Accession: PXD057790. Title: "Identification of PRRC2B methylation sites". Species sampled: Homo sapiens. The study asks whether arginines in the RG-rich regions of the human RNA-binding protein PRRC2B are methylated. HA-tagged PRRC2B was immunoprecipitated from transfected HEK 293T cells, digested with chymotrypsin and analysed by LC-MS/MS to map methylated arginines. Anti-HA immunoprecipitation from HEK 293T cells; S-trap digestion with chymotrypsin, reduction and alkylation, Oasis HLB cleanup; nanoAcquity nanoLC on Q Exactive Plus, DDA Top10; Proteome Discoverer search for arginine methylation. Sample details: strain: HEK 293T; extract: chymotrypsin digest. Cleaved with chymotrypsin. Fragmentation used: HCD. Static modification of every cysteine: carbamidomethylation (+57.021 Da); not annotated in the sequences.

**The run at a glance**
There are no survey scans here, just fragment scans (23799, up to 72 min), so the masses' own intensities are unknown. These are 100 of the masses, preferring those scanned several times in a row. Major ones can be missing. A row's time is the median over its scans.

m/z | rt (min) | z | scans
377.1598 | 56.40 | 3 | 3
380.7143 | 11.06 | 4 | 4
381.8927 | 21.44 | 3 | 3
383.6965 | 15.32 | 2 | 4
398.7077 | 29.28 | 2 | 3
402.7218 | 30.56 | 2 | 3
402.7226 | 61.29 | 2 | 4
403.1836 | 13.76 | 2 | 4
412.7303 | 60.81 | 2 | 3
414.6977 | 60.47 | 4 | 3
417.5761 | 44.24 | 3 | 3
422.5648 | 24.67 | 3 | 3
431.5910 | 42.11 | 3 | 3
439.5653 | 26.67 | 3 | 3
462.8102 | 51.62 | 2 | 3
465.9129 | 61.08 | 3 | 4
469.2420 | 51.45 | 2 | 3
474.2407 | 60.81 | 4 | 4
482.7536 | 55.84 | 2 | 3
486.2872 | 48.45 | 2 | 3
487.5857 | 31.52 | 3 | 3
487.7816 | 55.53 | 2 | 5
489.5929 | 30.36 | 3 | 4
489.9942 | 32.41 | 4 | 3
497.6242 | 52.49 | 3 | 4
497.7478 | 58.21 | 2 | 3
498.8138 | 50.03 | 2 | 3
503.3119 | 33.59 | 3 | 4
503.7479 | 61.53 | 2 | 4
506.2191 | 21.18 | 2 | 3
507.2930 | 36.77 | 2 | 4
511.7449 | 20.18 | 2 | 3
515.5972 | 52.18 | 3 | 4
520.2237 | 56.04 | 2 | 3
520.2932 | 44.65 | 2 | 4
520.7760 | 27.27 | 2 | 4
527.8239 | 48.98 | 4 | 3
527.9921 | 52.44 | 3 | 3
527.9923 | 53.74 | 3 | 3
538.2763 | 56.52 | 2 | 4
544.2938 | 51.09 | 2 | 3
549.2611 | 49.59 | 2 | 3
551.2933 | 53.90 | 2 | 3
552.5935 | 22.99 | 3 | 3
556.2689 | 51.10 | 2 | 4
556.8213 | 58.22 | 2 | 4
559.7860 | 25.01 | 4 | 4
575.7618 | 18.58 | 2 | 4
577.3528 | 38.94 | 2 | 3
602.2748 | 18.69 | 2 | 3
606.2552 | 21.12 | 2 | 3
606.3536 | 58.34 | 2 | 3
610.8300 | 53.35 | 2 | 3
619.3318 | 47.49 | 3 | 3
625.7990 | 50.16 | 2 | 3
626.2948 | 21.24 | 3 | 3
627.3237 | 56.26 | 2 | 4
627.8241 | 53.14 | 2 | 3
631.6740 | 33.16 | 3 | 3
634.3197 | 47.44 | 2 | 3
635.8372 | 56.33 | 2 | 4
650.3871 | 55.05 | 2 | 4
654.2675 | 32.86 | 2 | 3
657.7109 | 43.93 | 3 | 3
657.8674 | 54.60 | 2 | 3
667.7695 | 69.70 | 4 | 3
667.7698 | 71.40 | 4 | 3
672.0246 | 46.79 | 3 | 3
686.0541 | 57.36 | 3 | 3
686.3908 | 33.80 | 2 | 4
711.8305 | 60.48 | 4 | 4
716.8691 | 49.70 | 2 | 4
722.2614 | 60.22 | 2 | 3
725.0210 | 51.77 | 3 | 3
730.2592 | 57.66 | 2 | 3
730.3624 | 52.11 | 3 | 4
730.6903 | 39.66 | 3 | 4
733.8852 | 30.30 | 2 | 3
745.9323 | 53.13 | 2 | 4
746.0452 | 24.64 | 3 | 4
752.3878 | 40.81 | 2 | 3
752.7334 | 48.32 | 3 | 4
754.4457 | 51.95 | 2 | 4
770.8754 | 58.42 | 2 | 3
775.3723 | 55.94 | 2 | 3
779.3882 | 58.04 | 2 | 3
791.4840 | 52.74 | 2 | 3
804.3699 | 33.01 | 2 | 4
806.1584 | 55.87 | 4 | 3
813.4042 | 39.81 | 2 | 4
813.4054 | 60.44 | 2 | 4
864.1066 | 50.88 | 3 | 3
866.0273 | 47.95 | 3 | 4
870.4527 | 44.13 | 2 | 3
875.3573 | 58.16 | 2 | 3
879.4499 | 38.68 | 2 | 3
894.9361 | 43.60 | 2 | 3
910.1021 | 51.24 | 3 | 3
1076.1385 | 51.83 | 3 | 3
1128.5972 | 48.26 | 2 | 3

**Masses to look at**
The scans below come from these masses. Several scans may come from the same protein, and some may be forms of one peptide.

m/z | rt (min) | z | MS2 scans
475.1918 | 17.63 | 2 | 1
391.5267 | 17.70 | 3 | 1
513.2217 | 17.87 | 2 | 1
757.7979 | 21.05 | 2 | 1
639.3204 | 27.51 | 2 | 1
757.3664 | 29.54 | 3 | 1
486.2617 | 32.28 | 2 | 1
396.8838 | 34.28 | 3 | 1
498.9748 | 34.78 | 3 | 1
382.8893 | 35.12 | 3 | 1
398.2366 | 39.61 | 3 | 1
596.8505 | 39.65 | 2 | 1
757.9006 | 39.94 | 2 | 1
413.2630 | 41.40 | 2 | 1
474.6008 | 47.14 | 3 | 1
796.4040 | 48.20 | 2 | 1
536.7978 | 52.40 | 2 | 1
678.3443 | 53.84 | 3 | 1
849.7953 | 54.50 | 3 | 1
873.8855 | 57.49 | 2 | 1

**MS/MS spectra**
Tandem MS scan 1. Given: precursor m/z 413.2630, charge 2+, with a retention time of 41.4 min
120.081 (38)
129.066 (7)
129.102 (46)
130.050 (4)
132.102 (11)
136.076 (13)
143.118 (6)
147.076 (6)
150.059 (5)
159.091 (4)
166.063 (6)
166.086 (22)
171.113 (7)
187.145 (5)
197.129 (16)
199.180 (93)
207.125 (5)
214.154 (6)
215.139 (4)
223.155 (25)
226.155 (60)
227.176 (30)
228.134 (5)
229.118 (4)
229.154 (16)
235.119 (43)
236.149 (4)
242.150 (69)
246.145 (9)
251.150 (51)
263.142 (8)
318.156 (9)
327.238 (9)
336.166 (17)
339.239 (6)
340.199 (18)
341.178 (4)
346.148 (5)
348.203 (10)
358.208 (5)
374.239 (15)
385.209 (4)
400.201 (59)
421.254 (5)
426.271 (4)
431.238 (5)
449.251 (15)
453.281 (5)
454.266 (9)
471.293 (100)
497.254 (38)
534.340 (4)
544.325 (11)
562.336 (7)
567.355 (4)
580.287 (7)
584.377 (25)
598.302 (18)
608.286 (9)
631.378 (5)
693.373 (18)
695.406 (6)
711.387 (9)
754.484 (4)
ID: AGLLPKNL
Estimated confidence: firm, 99%
Other contenders: -
Interpreted peaks: 132.102 y(1), 246.145 y(2), 374.239 y(3), 471.293 y(4), 236.149 y(4)^2+, 584.377 y(5), 754.484 y(7), 129.066 b(2), 242.150 b(3), 228.134 y(2)-H2O, 229.118 y(2)-NH3, 453.281 y(4)-H2O, 454.266 y(4)-NH3, 567.355 y(5)-NH3, 214.154 a(3), 339.239 int(LPK), 340.199 int(PKN)

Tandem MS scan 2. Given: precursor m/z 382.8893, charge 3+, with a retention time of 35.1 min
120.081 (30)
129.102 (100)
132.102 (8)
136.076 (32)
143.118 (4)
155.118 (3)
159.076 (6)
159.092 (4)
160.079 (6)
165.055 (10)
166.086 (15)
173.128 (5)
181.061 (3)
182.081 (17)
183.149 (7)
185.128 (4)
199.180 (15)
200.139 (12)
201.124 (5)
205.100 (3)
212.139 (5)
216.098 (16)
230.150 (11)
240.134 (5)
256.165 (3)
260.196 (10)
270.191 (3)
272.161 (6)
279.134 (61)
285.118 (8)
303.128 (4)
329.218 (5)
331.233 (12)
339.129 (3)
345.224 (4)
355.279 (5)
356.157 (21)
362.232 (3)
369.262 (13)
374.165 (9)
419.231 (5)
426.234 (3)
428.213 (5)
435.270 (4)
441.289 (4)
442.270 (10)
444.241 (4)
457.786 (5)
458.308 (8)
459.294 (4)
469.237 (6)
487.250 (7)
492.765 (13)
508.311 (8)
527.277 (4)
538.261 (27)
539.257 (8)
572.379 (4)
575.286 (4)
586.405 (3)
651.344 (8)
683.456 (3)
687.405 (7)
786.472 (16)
ID: MTKVDLQAKL
Estimated confidence: firm, 99%
Other contenders: -
Interpreted peaks: 132.102 y(1), 260.196 y(2), 331.233 y(3), 459.294 y(4), 230.150 y(4)^2+, 572.379 y(5), 687.405 y(6), 786.472 y(7), 457.786 y(8)^2+, 508.311 y(9)^2+, 575.286 b(5), 444.241 b(8)^2+, 442.270 y(4)-NH3, 205.100 a(2)

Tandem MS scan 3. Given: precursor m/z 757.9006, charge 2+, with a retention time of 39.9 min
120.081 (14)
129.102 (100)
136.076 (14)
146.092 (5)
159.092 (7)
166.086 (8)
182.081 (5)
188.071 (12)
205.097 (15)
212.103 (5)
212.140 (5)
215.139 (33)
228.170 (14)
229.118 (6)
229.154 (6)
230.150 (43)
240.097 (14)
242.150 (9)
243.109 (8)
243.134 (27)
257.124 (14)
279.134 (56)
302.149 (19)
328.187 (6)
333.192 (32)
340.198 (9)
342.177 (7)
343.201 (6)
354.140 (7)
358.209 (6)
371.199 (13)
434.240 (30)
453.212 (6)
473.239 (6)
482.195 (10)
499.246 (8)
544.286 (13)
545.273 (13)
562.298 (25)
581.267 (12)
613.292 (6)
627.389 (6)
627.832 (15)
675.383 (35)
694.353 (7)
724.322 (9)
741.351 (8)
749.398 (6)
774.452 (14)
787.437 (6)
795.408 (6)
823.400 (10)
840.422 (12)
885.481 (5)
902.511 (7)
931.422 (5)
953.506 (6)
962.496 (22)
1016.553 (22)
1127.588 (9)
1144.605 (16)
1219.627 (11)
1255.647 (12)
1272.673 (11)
ID: LEQQNQVLQTKW
Estimated confidence: firm, 99%
Other contenders: -
Interpreted peaks: 205.097 y(1), 333.192 y(2), 434.240 y(3), 562.298 y(4), 675.383 y(5), 774.452 y(6), 902.511 y(7), 1016.553 y(8), 1144.605 y(9), 1272.673 y(10), 243.134 b(2), 499.246 b(4), 613.292 b(5), 741.351 b(6), 840.422 b(7), 953.506 b(8), 544.286 y(4)-H2O, 545.273 y(4)-NH3, 885.481 y(7)-NH3, 1127.588 y(9)-NH3, 1255.647 y(10)-NH3, 627.832 y(10)-H2O^2+, 724.322 b(6)-NH3, 823.400 b(7)-NH3, 215.139 a(2), 343.201 a(3), 212.140 int(TK-H2O), 230.150 int(TK), 242.150 int(LQ), 243.109 int(QN), 257.124 int(QQ), 340.198 int(QTK-H2O), 342.177 int(NQV), 358.209 int(QTK), 159.092 imm(W)

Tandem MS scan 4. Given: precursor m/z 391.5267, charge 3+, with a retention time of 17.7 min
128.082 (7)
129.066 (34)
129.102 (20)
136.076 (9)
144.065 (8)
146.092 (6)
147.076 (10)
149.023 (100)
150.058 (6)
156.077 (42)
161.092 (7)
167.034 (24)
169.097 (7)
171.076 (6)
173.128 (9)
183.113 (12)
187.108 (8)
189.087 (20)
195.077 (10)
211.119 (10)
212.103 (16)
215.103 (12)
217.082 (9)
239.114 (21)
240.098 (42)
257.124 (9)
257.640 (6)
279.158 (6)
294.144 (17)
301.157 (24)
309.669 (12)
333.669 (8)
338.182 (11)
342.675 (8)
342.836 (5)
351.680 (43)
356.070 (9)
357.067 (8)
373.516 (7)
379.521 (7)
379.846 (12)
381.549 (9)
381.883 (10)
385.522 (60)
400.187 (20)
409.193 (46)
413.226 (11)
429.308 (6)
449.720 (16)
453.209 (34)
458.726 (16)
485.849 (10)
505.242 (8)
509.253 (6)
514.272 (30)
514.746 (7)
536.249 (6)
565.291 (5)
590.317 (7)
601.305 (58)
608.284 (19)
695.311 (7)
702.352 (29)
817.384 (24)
ID: QQVDTSTRTH
Estimated confidence: firm, 99%
Other contenders: -
Interpreted peaks: 156.077 y(1), 129.066 y(2)^2+, 413.226 y(3), 514.272 y(4), 257.640 y(4)^2+, 601.305 y(5), 301.157 y(5)^2+, 702.352 y(6), 351.680 y(6)^2+, 817.384 y(7), 409.193 y(7)^2+, 257.124 b(2), 458.726 b(8)^2+, 509.253 b(9)^2+, 342.675 y(6)-H2O^2+, 400.187 y(7)-H2O^2+, 239.114 b(2)-H2O, 240.098 b(2)-NH3, 338.182 b(3)-H2O, 453.209 b(4)-H2O, 449.720 b(8)-H2O^2+, 385.522 precursor-H2O^3+, 161.092 int(TS-CO), 171.076 int(TS-H2O), 187.108 int(VD-CO), 189.087 int(TS), 215.103 int(VD), 217.082 int(DT)

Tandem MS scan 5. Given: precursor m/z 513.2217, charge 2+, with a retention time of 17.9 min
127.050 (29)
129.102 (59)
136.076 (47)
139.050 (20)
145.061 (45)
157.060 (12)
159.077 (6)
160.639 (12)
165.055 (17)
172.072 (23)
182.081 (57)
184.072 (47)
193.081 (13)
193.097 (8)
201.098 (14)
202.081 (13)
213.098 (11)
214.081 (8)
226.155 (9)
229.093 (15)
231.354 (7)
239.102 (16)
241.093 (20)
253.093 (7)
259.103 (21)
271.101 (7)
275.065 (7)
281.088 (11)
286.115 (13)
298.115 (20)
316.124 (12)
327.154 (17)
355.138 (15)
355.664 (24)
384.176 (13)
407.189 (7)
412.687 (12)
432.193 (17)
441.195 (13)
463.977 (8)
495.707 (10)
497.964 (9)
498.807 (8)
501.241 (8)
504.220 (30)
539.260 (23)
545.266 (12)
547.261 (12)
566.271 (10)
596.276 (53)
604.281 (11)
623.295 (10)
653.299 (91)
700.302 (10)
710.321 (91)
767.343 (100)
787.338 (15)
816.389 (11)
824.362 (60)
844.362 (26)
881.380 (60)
ID: GSGGGGGGGRGSY
Estimated confidence: firm, 98%
Other contenders: -
Interpreted peaks: 182.081 y(1), 539.260 y(5), 596.276 y(6), 653.299 y(7), 327.154 y(7)^2+, 710.321 y(8), 355.664 y(8)^2+, 767.343 y(9), 384.176 y(9)^2+, 824.362 y(10), 412.687 y(10)^2+, 881.380 y(11), 441.195 y(11)^2+, 145.061 b(2), 202.081 b(3), 259.103 b(4), 316.124 b(5), 700.302 b(10), 844.362 b(12), 432.193 y(11)-H2O^2+, 127.050 b(2)-H2O, 184.072 b(3)-H2O, 241.093 b(4)-H2O, 298.115 b(5)-H2O, 355.138 b(6)-H2O, 504.220 precursor-H2O^2+, 172.072 int(GGG), 229.093 int(GGGG), 136.076 imm(Y)

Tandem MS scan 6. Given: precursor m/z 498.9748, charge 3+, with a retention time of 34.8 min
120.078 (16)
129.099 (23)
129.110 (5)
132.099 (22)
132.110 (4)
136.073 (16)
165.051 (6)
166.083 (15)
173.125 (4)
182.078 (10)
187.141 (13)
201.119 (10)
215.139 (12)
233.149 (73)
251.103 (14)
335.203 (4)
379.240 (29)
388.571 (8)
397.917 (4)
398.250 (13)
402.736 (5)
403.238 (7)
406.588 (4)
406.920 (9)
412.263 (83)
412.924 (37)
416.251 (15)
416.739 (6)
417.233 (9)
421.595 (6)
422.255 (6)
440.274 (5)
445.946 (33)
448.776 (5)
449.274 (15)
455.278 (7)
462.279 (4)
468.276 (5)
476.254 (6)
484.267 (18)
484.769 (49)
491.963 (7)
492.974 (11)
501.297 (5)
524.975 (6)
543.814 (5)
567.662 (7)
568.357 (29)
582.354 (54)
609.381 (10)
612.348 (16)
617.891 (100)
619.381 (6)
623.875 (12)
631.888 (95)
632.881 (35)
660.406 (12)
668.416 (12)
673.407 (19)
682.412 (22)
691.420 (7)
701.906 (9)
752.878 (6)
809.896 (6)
ID: RAAVVDRKGPLVTL
Estimated confidence: good, 90%
Other contenders: -
Interpreted peaks: 233.149 y(2), 398.250 b(4), 612.348 b(6), 448.776 b(8)^2+, 582.354 b(11)^2+, 631.888 b(12)^2+, 682.412 b(13)^2+, 215.139 y(2)-H2O, 468.276 b(9)-H2O^2+, 673.407 b(13)-H2O^2+, 492.974 precursor-H2O^3+

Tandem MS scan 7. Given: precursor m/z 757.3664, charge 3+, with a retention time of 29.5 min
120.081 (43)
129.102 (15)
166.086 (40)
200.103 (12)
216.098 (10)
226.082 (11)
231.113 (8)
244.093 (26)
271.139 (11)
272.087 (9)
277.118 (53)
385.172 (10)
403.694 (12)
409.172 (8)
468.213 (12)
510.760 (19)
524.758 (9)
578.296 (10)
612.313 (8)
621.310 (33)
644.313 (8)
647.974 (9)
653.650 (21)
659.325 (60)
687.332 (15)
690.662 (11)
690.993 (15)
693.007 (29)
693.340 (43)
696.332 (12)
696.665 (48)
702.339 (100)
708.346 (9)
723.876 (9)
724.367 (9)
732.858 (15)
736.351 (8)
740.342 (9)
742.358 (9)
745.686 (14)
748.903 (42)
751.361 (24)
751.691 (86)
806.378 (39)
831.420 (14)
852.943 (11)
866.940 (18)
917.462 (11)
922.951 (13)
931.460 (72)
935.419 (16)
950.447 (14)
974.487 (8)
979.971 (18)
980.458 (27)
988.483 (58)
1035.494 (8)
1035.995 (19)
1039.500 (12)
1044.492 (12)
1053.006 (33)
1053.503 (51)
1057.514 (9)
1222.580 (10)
ID: RNKYEDEINKRTNAENEF
Estimated confidence: firm, 99%
Other contenders: -
Interpreted peaks: 166.086 y(1), 409.172 y(3), 1222.580 y(10), 732.858 y(12)^2+, 806.378 b(6), 403.694 b(6)^2+, 935.419 b(7), 468.213 b(7)^2+, 524.758 b(8)^2+, 723.876 b(11)^2+, 831.420 b(13)^2+, 866.940 b(14)^2+, 931.460 b(15)^2+, 988.483 b(16)^2+, 1053.006 b(17)^2+, 277.118 y(2)-H2O, 659.325 y(11)-H2O^2+, 922.951 b(15)-NH3^2+, 979.971 b(16)-NH3^2+, 1044.492 b(17)-NH3^2+, 751.361 precursor-H2O^3+, 751.691 precursor-NH3^3+, 216.098 int(TN), 226.082 int(EN-H2O), 244.093 int(EN), 120.081 imm(F), 1053.503 b(17)^2+ isotope

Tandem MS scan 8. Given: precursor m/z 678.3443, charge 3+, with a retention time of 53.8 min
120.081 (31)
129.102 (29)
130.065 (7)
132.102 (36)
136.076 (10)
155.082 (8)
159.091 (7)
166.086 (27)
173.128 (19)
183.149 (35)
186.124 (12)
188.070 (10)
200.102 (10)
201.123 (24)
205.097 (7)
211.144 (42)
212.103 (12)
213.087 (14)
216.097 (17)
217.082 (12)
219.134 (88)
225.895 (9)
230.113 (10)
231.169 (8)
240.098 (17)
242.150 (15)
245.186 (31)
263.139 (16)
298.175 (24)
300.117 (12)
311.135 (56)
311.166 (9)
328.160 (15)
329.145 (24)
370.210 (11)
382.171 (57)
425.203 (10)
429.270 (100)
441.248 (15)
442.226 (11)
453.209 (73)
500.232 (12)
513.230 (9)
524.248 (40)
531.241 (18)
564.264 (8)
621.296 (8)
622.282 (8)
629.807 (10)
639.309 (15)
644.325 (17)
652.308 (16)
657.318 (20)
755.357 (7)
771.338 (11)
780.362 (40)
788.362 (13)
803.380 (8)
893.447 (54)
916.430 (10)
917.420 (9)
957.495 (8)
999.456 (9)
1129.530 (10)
ID: QAELSQMQTQISETNVIL
Estimated confidence: good, 90%
Other contenders: -
Interpreted peaks: 132.102 y(1), 245.186 y(2), 200.102 b(2), 329.145 b(3), 442.226 b(4), 657.318 b(6), 788.362 b(7), 916.430 b(8), 311.135 b(3)-H2O, 425.203 b(4)-NH3, 639.309 b(6)-H2O, 771.338 b(7)-NH3, 999.456 b(9)-H2O

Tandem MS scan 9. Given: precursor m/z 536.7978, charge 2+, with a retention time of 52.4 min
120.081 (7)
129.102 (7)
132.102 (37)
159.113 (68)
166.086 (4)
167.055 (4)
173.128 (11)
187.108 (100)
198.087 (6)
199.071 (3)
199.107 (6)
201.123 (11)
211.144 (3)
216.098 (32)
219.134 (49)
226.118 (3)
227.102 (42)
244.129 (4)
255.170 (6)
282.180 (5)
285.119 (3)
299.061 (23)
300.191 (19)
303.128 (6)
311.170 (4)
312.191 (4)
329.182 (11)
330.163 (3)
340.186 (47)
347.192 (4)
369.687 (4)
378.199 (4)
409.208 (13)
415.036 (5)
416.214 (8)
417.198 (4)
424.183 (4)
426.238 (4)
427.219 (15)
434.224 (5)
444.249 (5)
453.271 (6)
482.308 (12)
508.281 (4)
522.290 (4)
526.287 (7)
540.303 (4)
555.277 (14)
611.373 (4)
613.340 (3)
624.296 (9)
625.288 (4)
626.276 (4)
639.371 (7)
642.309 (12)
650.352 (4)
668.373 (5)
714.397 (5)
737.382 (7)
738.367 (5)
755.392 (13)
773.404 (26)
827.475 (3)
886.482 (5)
ID: SVLPELSQSL
Estimated confidence: firm, 99%
Other contenders: -
Interpreted peaks: 132.102 y(1), 219.134 y(2), 347.192 y(3), 434.224 y(4), 773.404 y(7), 886.482 y(8), 187.108 b(2), 300.191 b(3), 526.287 b(5), 639.371 b(6), 201.123 y(2)-H2O, 329.182 y(3)-H2O, 330.163 y(3)-NH3, 416.214 y(4)-H2O, 417.198 y(4)-NH3, 755.392 y(7)-H2O, 282.180 b(3)-H2O, 508.281 b(5)-H2O, 159.113 a(2), 611.373 a(6), 198.087 int(SQ-H2O), 199.107 int(PE-CO), 211.144 int(LP), 216.098 int(SQ), 227.102 int(PE), 285.119 int(SQS-H2O), 303.128 int(SQS), 340.186 int(LPE), 427.219 int(PELS), 453.271 int(LPEL), 555.277 int(PELSQ), 642.309 int(PELSQS)

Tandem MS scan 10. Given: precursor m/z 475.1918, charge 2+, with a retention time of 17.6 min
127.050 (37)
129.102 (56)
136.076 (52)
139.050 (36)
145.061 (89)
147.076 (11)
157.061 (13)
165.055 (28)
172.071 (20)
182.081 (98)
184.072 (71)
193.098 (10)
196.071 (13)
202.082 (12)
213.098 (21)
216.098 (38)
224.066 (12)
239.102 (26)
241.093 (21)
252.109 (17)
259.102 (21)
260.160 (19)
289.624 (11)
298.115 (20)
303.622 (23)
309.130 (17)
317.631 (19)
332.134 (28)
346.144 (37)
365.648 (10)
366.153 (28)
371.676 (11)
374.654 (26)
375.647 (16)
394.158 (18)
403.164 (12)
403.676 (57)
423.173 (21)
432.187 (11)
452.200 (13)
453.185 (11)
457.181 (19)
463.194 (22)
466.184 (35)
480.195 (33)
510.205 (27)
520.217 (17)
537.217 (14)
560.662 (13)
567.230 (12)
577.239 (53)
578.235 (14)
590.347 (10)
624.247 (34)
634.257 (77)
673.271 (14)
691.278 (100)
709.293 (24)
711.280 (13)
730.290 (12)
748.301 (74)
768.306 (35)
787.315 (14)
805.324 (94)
ID: GSGGGGGGHGSY
Estimated confidence: good, 90%
Other contenders: SGGGGGGHGSYG, speculative, 5%
Interpreted peaks for the leading candidate: 182.081 y(1), 463.194 y(4), 520.217 y(5), 577.239 y(6), 634.257 y(7), 317.631 y(7)^2+, 691.278 y(8), 346.144 y(8)^2+, 748.301 y(9), 374.654 y(9)^2+, 805.324 y(10), 403.164 y(10)^2+, 145.061 b(2), 202.082 b(3), 259.102 b(4), 624.247 b(9), 768.306 b(11), 673.271 y(8)-H2O, 730.290 y(9)-H2O, 365.648 y(9)-H2O^2+, 787.315 y(10)-H2O, 394.158 y(10)-H2O^2+, 127.050 b(2)-H2O, 184.072 b(3)-H2O, 241.093 b(4)-H2O, 298.115 b(5)-H2O, 303.622 b(9)-H2O^2+, 332.134 b(10)-H2O^2+, 375.647 b(11)-H2O^2+, 466.184 precursor-H2O^2+, 172.071 int(GGG), 252.109 int(GGH), 309.130 int(GGGH), 136.076 imm(Y)

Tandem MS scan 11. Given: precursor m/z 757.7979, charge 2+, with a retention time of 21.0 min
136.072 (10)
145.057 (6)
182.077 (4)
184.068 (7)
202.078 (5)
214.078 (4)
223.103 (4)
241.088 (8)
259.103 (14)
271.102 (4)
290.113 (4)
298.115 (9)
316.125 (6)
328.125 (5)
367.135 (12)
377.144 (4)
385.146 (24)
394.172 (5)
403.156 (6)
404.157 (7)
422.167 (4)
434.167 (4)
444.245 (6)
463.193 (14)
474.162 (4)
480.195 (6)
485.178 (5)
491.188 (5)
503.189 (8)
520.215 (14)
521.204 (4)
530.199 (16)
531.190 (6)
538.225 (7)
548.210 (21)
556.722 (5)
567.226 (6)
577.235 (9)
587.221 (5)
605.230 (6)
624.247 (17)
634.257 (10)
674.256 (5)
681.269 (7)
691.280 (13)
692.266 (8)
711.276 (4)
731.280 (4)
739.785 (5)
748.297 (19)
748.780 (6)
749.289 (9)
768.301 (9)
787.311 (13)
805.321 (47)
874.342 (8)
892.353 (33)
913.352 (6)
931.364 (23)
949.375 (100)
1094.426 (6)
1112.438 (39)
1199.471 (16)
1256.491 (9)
Relative to scan 10, the neutral mass is about 565.21 Da heavier. Shared peaks include scan 10's b(4), y(4), y(5), y(6), y(7), y(8), y(9) and y(10).
ID: GSGGGSYGSGGGGGGHGSY
Estimated confidence: firm, 99%
Other contenders: -
Interpreted peaks: 463.193 y(4), 520.215 y(5), 577.235 y(6), 634.257 y(7), 691.280 y(8), 748.297 y(9), 805.321 y(10), 892.353 y(11), 949.375 y(12), 1112.438 y(13), 556.722 y(13)^2+, 1199.471 y(14), 1256.491 y(15), 259.103 b(4), 316.125 b(5), 403.156 b(6), 787.311 y(10)-H2O, 874.342 y(11)-H2O, 931.364 y(12)-H2O, 1094.426 y(13)-H2O, 298.115 b(5)-H2O, 385.146 b(6)-H2O, 548.210 b(7)-H2O, 605.230 b(8)-H2O, 692.266 b(9)-H2O, 749.289 precursor-NH3^2+

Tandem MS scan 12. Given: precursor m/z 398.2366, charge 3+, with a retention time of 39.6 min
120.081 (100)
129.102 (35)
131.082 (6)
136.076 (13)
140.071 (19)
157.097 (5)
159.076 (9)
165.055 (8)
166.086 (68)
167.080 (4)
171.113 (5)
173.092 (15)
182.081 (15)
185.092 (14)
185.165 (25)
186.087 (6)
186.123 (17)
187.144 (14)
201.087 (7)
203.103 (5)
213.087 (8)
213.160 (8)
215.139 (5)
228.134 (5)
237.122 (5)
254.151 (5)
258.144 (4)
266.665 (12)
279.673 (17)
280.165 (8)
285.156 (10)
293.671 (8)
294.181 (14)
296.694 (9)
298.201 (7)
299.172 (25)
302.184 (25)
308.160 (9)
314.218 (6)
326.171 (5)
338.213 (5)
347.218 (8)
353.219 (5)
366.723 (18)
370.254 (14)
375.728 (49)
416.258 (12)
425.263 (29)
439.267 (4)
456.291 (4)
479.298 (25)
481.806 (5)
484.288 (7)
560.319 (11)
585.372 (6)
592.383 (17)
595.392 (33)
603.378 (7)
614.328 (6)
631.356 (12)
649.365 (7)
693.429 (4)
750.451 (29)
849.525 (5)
ID: ETLVGTIGKKF
Estimated confidence: firm, 99%
Other contenders: -
Interpreted peaks: 166.086 y(1), 294.181 y(2), 479.298 y(4), 592.383 y(5), 296.694 y(5)^2+, 693.429 y(6), 347.218 y(6)^2+, 750.451 y(7), 375.728 y(7)^2+, 849.525 y(8), 425.263 y(8)^2+, 481.806 y(9)^2+, 338.213 y(6)-H2O^2+, 366.723 y(7)-H2O^2+, 416.258 y(8)-H2O^2+, 213.087 b(2)-H2O, 326.171 b(3)-H2O, 203.103 a(2), 129.102 int(VG-CO), 131.082 int(GT-CO), 157.097 int(VG), 159.076 int(GT), 171.113 int(IG), 185.165 int(LV-CO), 186.123 int(GK), 187.144 int(TL-CO), 213.160 int(LV), 215.139 int(TL), 258.144 int(VGT), 314.218 int(GKK), 120.081 imm(F)

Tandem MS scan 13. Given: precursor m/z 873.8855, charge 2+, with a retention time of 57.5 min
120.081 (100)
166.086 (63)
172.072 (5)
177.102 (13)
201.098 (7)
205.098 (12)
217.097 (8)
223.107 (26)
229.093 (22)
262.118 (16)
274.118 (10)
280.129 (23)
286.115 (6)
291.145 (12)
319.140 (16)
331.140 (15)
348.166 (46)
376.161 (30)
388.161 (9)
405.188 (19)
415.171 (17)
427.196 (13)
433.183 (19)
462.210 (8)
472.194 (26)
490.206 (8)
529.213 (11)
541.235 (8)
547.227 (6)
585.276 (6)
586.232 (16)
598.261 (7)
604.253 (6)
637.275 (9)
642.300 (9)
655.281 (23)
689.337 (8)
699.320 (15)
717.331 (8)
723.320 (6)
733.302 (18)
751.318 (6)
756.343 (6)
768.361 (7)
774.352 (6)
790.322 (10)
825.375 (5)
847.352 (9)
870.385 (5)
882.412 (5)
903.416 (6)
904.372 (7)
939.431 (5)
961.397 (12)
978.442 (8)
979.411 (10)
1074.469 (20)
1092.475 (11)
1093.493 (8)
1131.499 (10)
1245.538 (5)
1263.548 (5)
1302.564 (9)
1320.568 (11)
ID: GGGGFGGGGFGGGGIGGGGFGGF
Estimated confidence: firm, 99%
Other contenders: -
Interpreted peaks: 166.086 y(1), 223.107 y(2), 280.129 y(3), 427.196 y(4), 541.235 y(6), 598.261 y(7), 655.281 y(8), 768.361 y(9), 882.412 y(11), 939.431 y(12), 172.072 b(3), 229.093 b(4), 376.161 b(5), 433.183 b(6), 490.206 b(7), 547.227 b(8), 604.253 b(9), 751.318 b(10), 979.411 b(14), 1092.475 b(15), 1263.548 b(18), 1320.568 b(19), 205.098 y(2)-H2O, 262.118 y(3)-H2O, 415.171 b(6)-H2O, 472.194 b(7)-H2O, 529.213 b(8)-H2O, 586.232 b(9)-H2O, 733.302 b(10)-H2O, 790.322 b(11)-H2O, 847.352 b(12)-H2O, 904.372 b(13)-H2O, 961.397 b(14)-H2O, 1074.469 b(15)-H2O, 1131.499 b(16)-H2O, 1245.538 b(18)-H2O, 1302.564 b(19)-H2O, 201.098 a(4), 348.166 a(5), 405.188 a(6), 462.210 a(7), 723.320 a(10), 319.140 int(GGGF), 120.081 imm(F)

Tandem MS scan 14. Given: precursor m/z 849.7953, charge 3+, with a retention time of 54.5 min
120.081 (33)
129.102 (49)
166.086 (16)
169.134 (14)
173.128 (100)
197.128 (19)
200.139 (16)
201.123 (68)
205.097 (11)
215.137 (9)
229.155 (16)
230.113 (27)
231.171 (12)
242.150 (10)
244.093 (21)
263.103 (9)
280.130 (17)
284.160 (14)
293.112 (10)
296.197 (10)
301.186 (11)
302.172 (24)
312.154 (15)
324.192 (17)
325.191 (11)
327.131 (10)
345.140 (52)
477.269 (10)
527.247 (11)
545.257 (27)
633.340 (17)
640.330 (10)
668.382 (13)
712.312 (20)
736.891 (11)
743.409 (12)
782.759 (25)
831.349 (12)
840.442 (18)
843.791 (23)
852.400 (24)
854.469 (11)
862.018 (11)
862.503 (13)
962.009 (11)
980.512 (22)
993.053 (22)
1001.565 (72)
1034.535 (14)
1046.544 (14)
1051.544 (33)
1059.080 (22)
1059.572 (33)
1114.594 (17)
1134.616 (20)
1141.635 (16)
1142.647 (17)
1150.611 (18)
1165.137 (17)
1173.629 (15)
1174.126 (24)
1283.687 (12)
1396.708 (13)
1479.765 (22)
ID: SLTQDPVVKVSEIVAKSKELDNF with an M+1 precursor
Estimated confidence: firm, 99%
Other contenders: -
Interpreted peaks: 166.086 y(1), 280.130 y(2), 980.512 y(8), 1051.544 y(9), 1150.611 y(10), 1479.765 y(13), 1001.565 y(18)^2+, 1059.080 y(19)^2+, 1173.629 y(21)^2+, 782.759 y(21)^3+, 201.123 b(2), 302.172 b(3), 545.257 b(5), 840.442 b(8), 1283.687 b(12), 263.103 y(2)-NH3, 993.053 y(18)-NH3^2+, 1114.594 y(20)-NH3^2+, 284.160 b(3)-H2O, 527.247 b(5)-H2O, 633.340 b(12)-H2O^2+, 173.128 a(2), 843.791 precursor-NH3^3+, 169.134 int(PV-CO), 197.128 int(PV), 200.139 int(AK), 230.113 int(TQ), 244.093 int(QD), 296.197 int(PVV), 312.154 int(DPV), 327.131 int(TQD-H2O), 345.140 int(TQD), 120.081 imm(F), 1174.126 y(21)^2+ isotope

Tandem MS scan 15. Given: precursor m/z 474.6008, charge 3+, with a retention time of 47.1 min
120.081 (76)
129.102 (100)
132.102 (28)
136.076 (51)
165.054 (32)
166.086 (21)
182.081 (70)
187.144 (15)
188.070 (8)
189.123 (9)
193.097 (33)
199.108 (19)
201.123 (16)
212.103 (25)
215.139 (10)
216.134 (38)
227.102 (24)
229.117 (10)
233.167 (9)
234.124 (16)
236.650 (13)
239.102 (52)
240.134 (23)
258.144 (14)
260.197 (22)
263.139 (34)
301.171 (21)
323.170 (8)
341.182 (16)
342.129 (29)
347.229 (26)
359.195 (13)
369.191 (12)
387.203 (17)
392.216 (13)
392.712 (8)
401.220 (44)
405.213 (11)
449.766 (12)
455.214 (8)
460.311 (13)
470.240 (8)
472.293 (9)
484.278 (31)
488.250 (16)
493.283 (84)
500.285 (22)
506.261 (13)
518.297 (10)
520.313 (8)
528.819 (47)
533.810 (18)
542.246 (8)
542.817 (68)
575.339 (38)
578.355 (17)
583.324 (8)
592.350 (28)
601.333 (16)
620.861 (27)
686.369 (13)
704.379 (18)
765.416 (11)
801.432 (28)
ID: EKFITPEDLSKL with an M+2 precursor
Estimated confidence: good, 90%
Other contenders: -
Interpreted peaks: 132.102 y(1), 260.197 y(2), 347.229 y(3), 460.311 y(4), 575.339 y(5), 704.379 y(6), 801.432 y(7), 401.220 y(7)^2+, 258.144 b(2), 405.213 b(3), 518.297 b(4), 686.369 y(6)-H2O, 392.216 y(7)-H2O^2+, 392.712 y(7)-NH3^2+, 240.134 b(2)-H2O, 387.203 b(3)-H2O, 500.285 b(4)-H2O, 601.333 b(5)-H2O, 301.171 b(5)-H2O^2+, 342.129 int(PED), 455.214 int(PEDL), 542.246 int(PEDLS), 120.081 imm(F)

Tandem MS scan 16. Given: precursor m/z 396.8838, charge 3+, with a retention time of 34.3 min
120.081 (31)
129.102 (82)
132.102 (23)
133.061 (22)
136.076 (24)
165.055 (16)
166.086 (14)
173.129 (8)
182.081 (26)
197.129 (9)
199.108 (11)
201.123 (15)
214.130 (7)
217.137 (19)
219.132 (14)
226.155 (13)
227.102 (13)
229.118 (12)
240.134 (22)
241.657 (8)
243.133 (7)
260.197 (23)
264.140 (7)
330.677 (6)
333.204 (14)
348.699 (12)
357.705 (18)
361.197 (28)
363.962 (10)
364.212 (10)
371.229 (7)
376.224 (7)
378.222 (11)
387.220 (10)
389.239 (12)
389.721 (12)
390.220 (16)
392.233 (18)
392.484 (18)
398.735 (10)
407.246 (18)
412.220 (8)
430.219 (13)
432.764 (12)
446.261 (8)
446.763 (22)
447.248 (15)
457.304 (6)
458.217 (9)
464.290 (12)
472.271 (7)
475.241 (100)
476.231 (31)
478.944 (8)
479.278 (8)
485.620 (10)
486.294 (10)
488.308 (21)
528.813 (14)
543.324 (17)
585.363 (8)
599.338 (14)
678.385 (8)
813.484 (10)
ID: RGFNPEVEKL
Estimated confidence: firm, 99%
Other contenders: -
Interpreted peaks: 132.102 y(1), 260.197 y(2), 389.239 y(3), 488.308 y(4), 357.705 y(6)^2+, 214.130 b(2), 361.197 b(3), 475.241 b(4), 371.229 y(3)-H2O, 599.338 y(5)-H2O, 348.699 y(6)-H2O^2+, 458.217 b(4)-NH3, 229.118 b(4)-H2O^2+, 333.204 a(3), 447.248 a(4), 120.081 imm(F)

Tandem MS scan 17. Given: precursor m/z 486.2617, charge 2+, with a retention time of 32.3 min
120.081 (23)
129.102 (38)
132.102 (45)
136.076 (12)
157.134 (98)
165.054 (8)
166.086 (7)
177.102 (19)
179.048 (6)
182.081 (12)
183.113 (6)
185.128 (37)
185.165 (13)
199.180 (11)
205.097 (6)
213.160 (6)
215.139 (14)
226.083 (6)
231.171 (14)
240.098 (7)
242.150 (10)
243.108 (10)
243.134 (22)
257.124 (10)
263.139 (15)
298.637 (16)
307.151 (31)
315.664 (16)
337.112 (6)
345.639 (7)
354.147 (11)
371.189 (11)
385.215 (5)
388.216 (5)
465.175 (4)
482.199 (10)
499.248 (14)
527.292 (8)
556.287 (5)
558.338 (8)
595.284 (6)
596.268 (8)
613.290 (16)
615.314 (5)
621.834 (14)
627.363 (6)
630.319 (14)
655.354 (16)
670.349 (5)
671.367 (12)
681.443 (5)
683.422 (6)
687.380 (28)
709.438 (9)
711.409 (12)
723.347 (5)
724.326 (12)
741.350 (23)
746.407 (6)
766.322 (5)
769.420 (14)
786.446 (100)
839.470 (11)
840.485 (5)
Relative to scan 3, the neutral mass is about 543.28 Da lighter. Shared peaks include scan 3's b(2), b(4), b(5) and b(6). Shifted by that mass: that scan's y(5) to 132.102 (y(1) here), y(6) to 231.171 (y(2) here).
ID: LEQQNQVL
Estimated confidence: good, 95%
Other contenders: -
Interpreted peaks: 132.102 y(1), 231.171 y(2), 243.134 b(2), 371.189 b(3), 499.248 b(4), 613.290 b(5), 741.350 b(6), 213.160 y(2)-H2O, 595.284 b(5)-H2O, 596.268 b(5)-NH3, 723.347 b(6)-H2O, 724.326 b(6)-NH3, 215.139 a(2)

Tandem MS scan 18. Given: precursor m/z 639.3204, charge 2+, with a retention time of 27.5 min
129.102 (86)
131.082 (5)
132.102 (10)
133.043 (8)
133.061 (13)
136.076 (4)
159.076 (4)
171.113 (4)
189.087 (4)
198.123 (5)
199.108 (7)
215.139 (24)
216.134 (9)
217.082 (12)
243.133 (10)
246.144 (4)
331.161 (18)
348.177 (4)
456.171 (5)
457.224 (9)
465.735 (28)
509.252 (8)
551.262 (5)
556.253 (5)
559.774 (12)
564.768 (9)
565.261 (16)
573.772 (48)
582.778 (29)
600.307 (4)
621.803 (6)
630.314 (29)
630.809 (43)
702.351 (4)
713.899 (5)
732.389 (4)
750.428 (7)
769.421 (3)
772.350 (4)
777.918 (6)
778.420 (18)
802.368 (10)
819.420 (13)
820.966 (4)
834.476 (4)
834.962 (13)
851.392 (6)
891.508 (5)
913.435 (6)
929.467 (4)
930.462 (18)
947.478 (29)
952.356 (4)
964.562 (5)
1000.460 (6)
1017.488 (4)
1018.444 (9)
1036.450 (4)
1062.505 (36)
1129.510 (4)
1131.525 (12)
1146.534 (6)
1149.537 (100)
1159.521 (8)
ID: KSDQSRLDSEL
Estimated confidence: firm, 99%
Other contenders: -
Interpreted peaks: 132.102 y(1), 348.177 y(3), 732.389 y(6), 819.420 y(7), 947.478 y(8), 1062.505 y(9), 1149.537 y(10), 216.134 b(2), 331.161 b(3), 702.351 b(6), 930.462 b(8), 465.735 b(8)^2+, 1017.488 b(9), 509.252 b(9)^2+, 1146.534 b(10), 573.772 b(10)^2+, 243.133 y(2)-H2O, 929.467 y(8)-H2O, 1131.525 y(10)-H2O, 198.123 b(2)-H2O, 199.108 b(2)-NH3, 913.435 b(8)-NH3, 457.224 b(8)-NH3^2+, 1000.460 b(9)-NH3, 1129.510 b(10)-NH3, 564.768 b(10)-H2O^2+, 565.261 b(10)-NH3^2+, 630.314 precursor-H2O^2+, 630.809 precursor-NH3^2+, 189.087 int(SE-CO), 217.082 int(SE)

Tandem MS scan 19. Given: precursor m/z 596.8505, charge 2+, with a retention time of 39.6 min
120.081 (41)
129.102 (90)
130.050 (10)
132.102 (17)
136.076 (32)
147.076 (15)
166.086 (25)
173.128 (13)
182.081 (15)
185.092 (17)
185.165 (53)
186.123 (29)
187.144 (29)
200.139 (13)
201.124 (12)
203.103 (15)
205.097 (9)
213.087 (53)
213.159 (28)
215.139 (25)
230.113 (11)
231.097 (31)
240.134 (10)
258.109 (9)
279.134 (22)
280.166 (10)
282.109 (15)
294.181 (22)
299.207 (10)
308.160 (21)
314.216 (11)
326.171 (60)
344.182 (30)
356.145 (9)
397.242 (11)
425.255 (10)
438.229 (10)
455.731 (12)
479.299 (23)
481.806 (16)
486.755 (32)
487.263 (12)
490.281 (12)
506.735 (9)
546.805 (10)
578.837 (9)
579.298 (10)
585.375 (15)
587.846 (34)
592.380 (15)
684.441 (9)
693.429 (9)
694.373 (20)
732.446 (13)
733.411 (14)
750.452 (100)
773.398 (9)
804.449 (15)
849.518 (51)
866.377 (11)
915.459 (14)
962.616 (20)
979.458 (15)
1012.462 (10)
The same neutral mass as scan 12, at another charge and at about the same time. Shared peaks include that scan's y(1), y(2), y(4), y(5), y(6), y(7), y(8) and y(9)^2+.
ID: ETLVGTIGKKF
Estimated confidence: firm, 99%
Other contenders: -
Interpreted peaks: 166.086 y(1), 294.181 y(2), 479.299 y(4), 592.380 y(5), 693.429 y(6), 750.452 y(7), 849.518 y(8), 481.806 y(9)^2+, 231.097 b(2), 344.182 b(3), 732.446 y(7)-H2O, 213.087 b(2)-H2O, 326.171 b(3)-H2O, 203.103 a(2), 587.846 precursor-H2O^2+, 185.165 int(LV-CO), 186.123 int(GK), 187.144 int(TL-CO), 213.159 int(LV), 215.139 int(TL), 299.207 int(IGK), 314.216 int(GKK), 120.081 imm(F)

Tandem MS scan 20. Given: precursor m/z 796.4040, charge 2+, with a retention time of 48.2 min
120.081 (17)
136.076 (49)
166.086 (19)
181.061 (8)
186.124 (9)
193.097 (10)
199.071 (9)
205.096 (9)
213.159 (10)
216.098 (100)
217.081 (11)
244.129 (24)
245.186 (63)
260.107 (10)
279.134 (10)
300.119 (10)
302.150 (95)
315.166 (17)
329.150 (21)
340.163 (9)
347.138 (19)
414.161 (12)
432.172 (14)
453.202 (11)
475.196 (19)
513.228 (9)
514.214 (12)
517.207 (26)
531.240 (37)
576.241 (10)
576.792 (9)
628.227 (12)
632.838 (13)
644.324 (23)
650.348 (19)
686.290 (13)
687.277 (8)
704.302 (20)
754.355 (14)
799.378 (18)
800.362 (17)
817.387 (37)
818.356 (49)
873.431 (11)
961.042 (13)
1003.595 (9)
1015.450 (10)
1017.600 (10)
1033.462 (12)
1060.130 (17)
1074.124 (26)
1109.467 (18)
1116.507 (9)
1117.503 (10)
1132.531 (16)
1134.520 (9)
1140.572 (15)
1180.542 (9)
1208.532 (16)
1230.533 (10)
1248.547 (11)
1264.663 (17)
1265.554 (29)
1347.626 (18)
Compared with scan 8, the neutral mass is about 441.22 Da lighter. Recurring here: that scan's y(2). Moved by the same mass: scan 8's b(6) to 216.098 (b(2) here), b(7) to 347.138 (b(3) here).
ID: SQMQTQISETNVIL
Estimated confidence: firm, 99%
Other contenders: -
Interpreted peaks: 245.186 y(2), 216.098 b(2), 347.138 b(3), 475.196 b(4), 576.241 b(5), 704.302 b(6), 817.387 b(7), 1033.462 b(9), 1248.547 b(11), 1347.626 b(12), 199.071 b(2)-NH3, 686.290 b(6)-H2O, 687.277 b(6)-NH3, 799.378 b(7)-H2O, 800.362 b(7)-NH3, 1015.450 b(9)-H2O, 1116.507 b(10)-H2O, 1230.533 b(11)-H2O, 315.166 int(TNV), 432.172 int(SETN), 1117.503 b(10)-H2O isotope

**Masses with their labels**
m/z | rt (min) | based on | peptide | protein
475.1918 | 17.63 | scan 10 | GSGGGGGGHGSY | KRT1 (or a close relative), a contaminant
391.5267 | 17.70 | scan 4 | QQVDTSTRTH | KRT1 (or a close relative), a contaminant
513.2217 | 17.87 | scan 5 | GSGGGGGGGRGSY | KRT1 (or a close relative), a contaminant
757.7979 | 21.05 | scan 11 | GSGGGSYGSGGGGGGHGSY | KRT1 (or a close relative), a contaminant
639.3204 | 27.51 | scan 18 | KSDQSRLDSEL | KRT1 (or a close relative), a contaminant
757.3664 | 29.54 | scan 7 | RNKYEDEINKRTNAENEF | KRT1 (or a close relative), a contaminant
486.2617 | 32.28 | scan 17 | LEQQNQVL | KRT1 (or a close relative), a contaminant
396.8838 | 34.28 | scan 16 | RGFNPEVEKL | MPHOSPH6
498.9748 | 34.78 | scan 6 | RAAVVDRKGPLVTL | RPUSD3
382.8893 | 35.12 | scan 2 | MTKVDLQAKL | KRT1 (or a close relative), a contaminant
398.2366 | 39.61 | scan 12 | ETLVGTIGKKF | MPHOSPH6
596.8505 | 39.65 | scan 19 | ETLVGTIGKKF | MPHOSPH6
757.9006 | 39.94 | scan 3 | LEQQNQVLQTKW | KRT1 (or a close relative), a contaminant
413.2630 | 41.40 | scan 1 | AGLLPKNL | RPUSD3
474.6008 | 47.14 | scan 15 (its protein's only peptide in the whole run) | EKFITPEDLSKL with an M+2 precursor | HSPA4L (rests on one peptide)
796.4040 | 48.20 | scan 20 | SQMQTQISETNVIL | KRT1 (or a close relative), a contaminant
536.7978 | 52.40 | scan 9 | SVLPELSQSL | RPUSD3
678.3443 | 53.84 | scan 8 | QAELSQMQTQISETNVIL | KRT1 (or a close relative), a contaminant
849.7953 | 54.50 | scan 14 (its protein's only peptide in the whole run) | SLTQDPVVKVSEIVAKSKELDNF with an M+1 precursor | HSPA4L (rests on one peptide)
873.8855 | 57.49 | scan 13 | GGGGFGGGGFGGGGIGGGGFGGF | KRT1 (or a close relative), a contaminant

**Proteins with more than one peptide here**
- Scans 1, 6 and 9: 3 peptides of Mitochondrial mRNA pseudouridine synthase RPUSD3 (RPUSD3, Q6P087). These scans cover residues 63-70, 80-93 and 112-121 of its 351 residues.
- Scans 2, 3, 4, 5, 7, 8, 10, 11, 13, 17, 18 and 20: 12 peptides of Keratin, type II cytoskeletal 1 (KRT1, P04264), a common contaminant. These scans cover residues 100-122, 201-212, 216-225, 246-256, 267-284, 296-305, 320-337, 540-552 and 560-578 of its 644 residues. 2 of the peptides could also come from a close relative.
- Scans 12, 16 and 19: 2 peptides of M-phase phosphoprotein 6 (MPHOSPH6, Q99547). These scans cover residues 78-87 and 119-129 of its 160 residues.
- Scans 14 and 15: 2 peptides of Heat shock 70 kDa protein 4L (HSPA4L, O95757). These scans cover residues 640-651 and 759-781 of its 839 residues.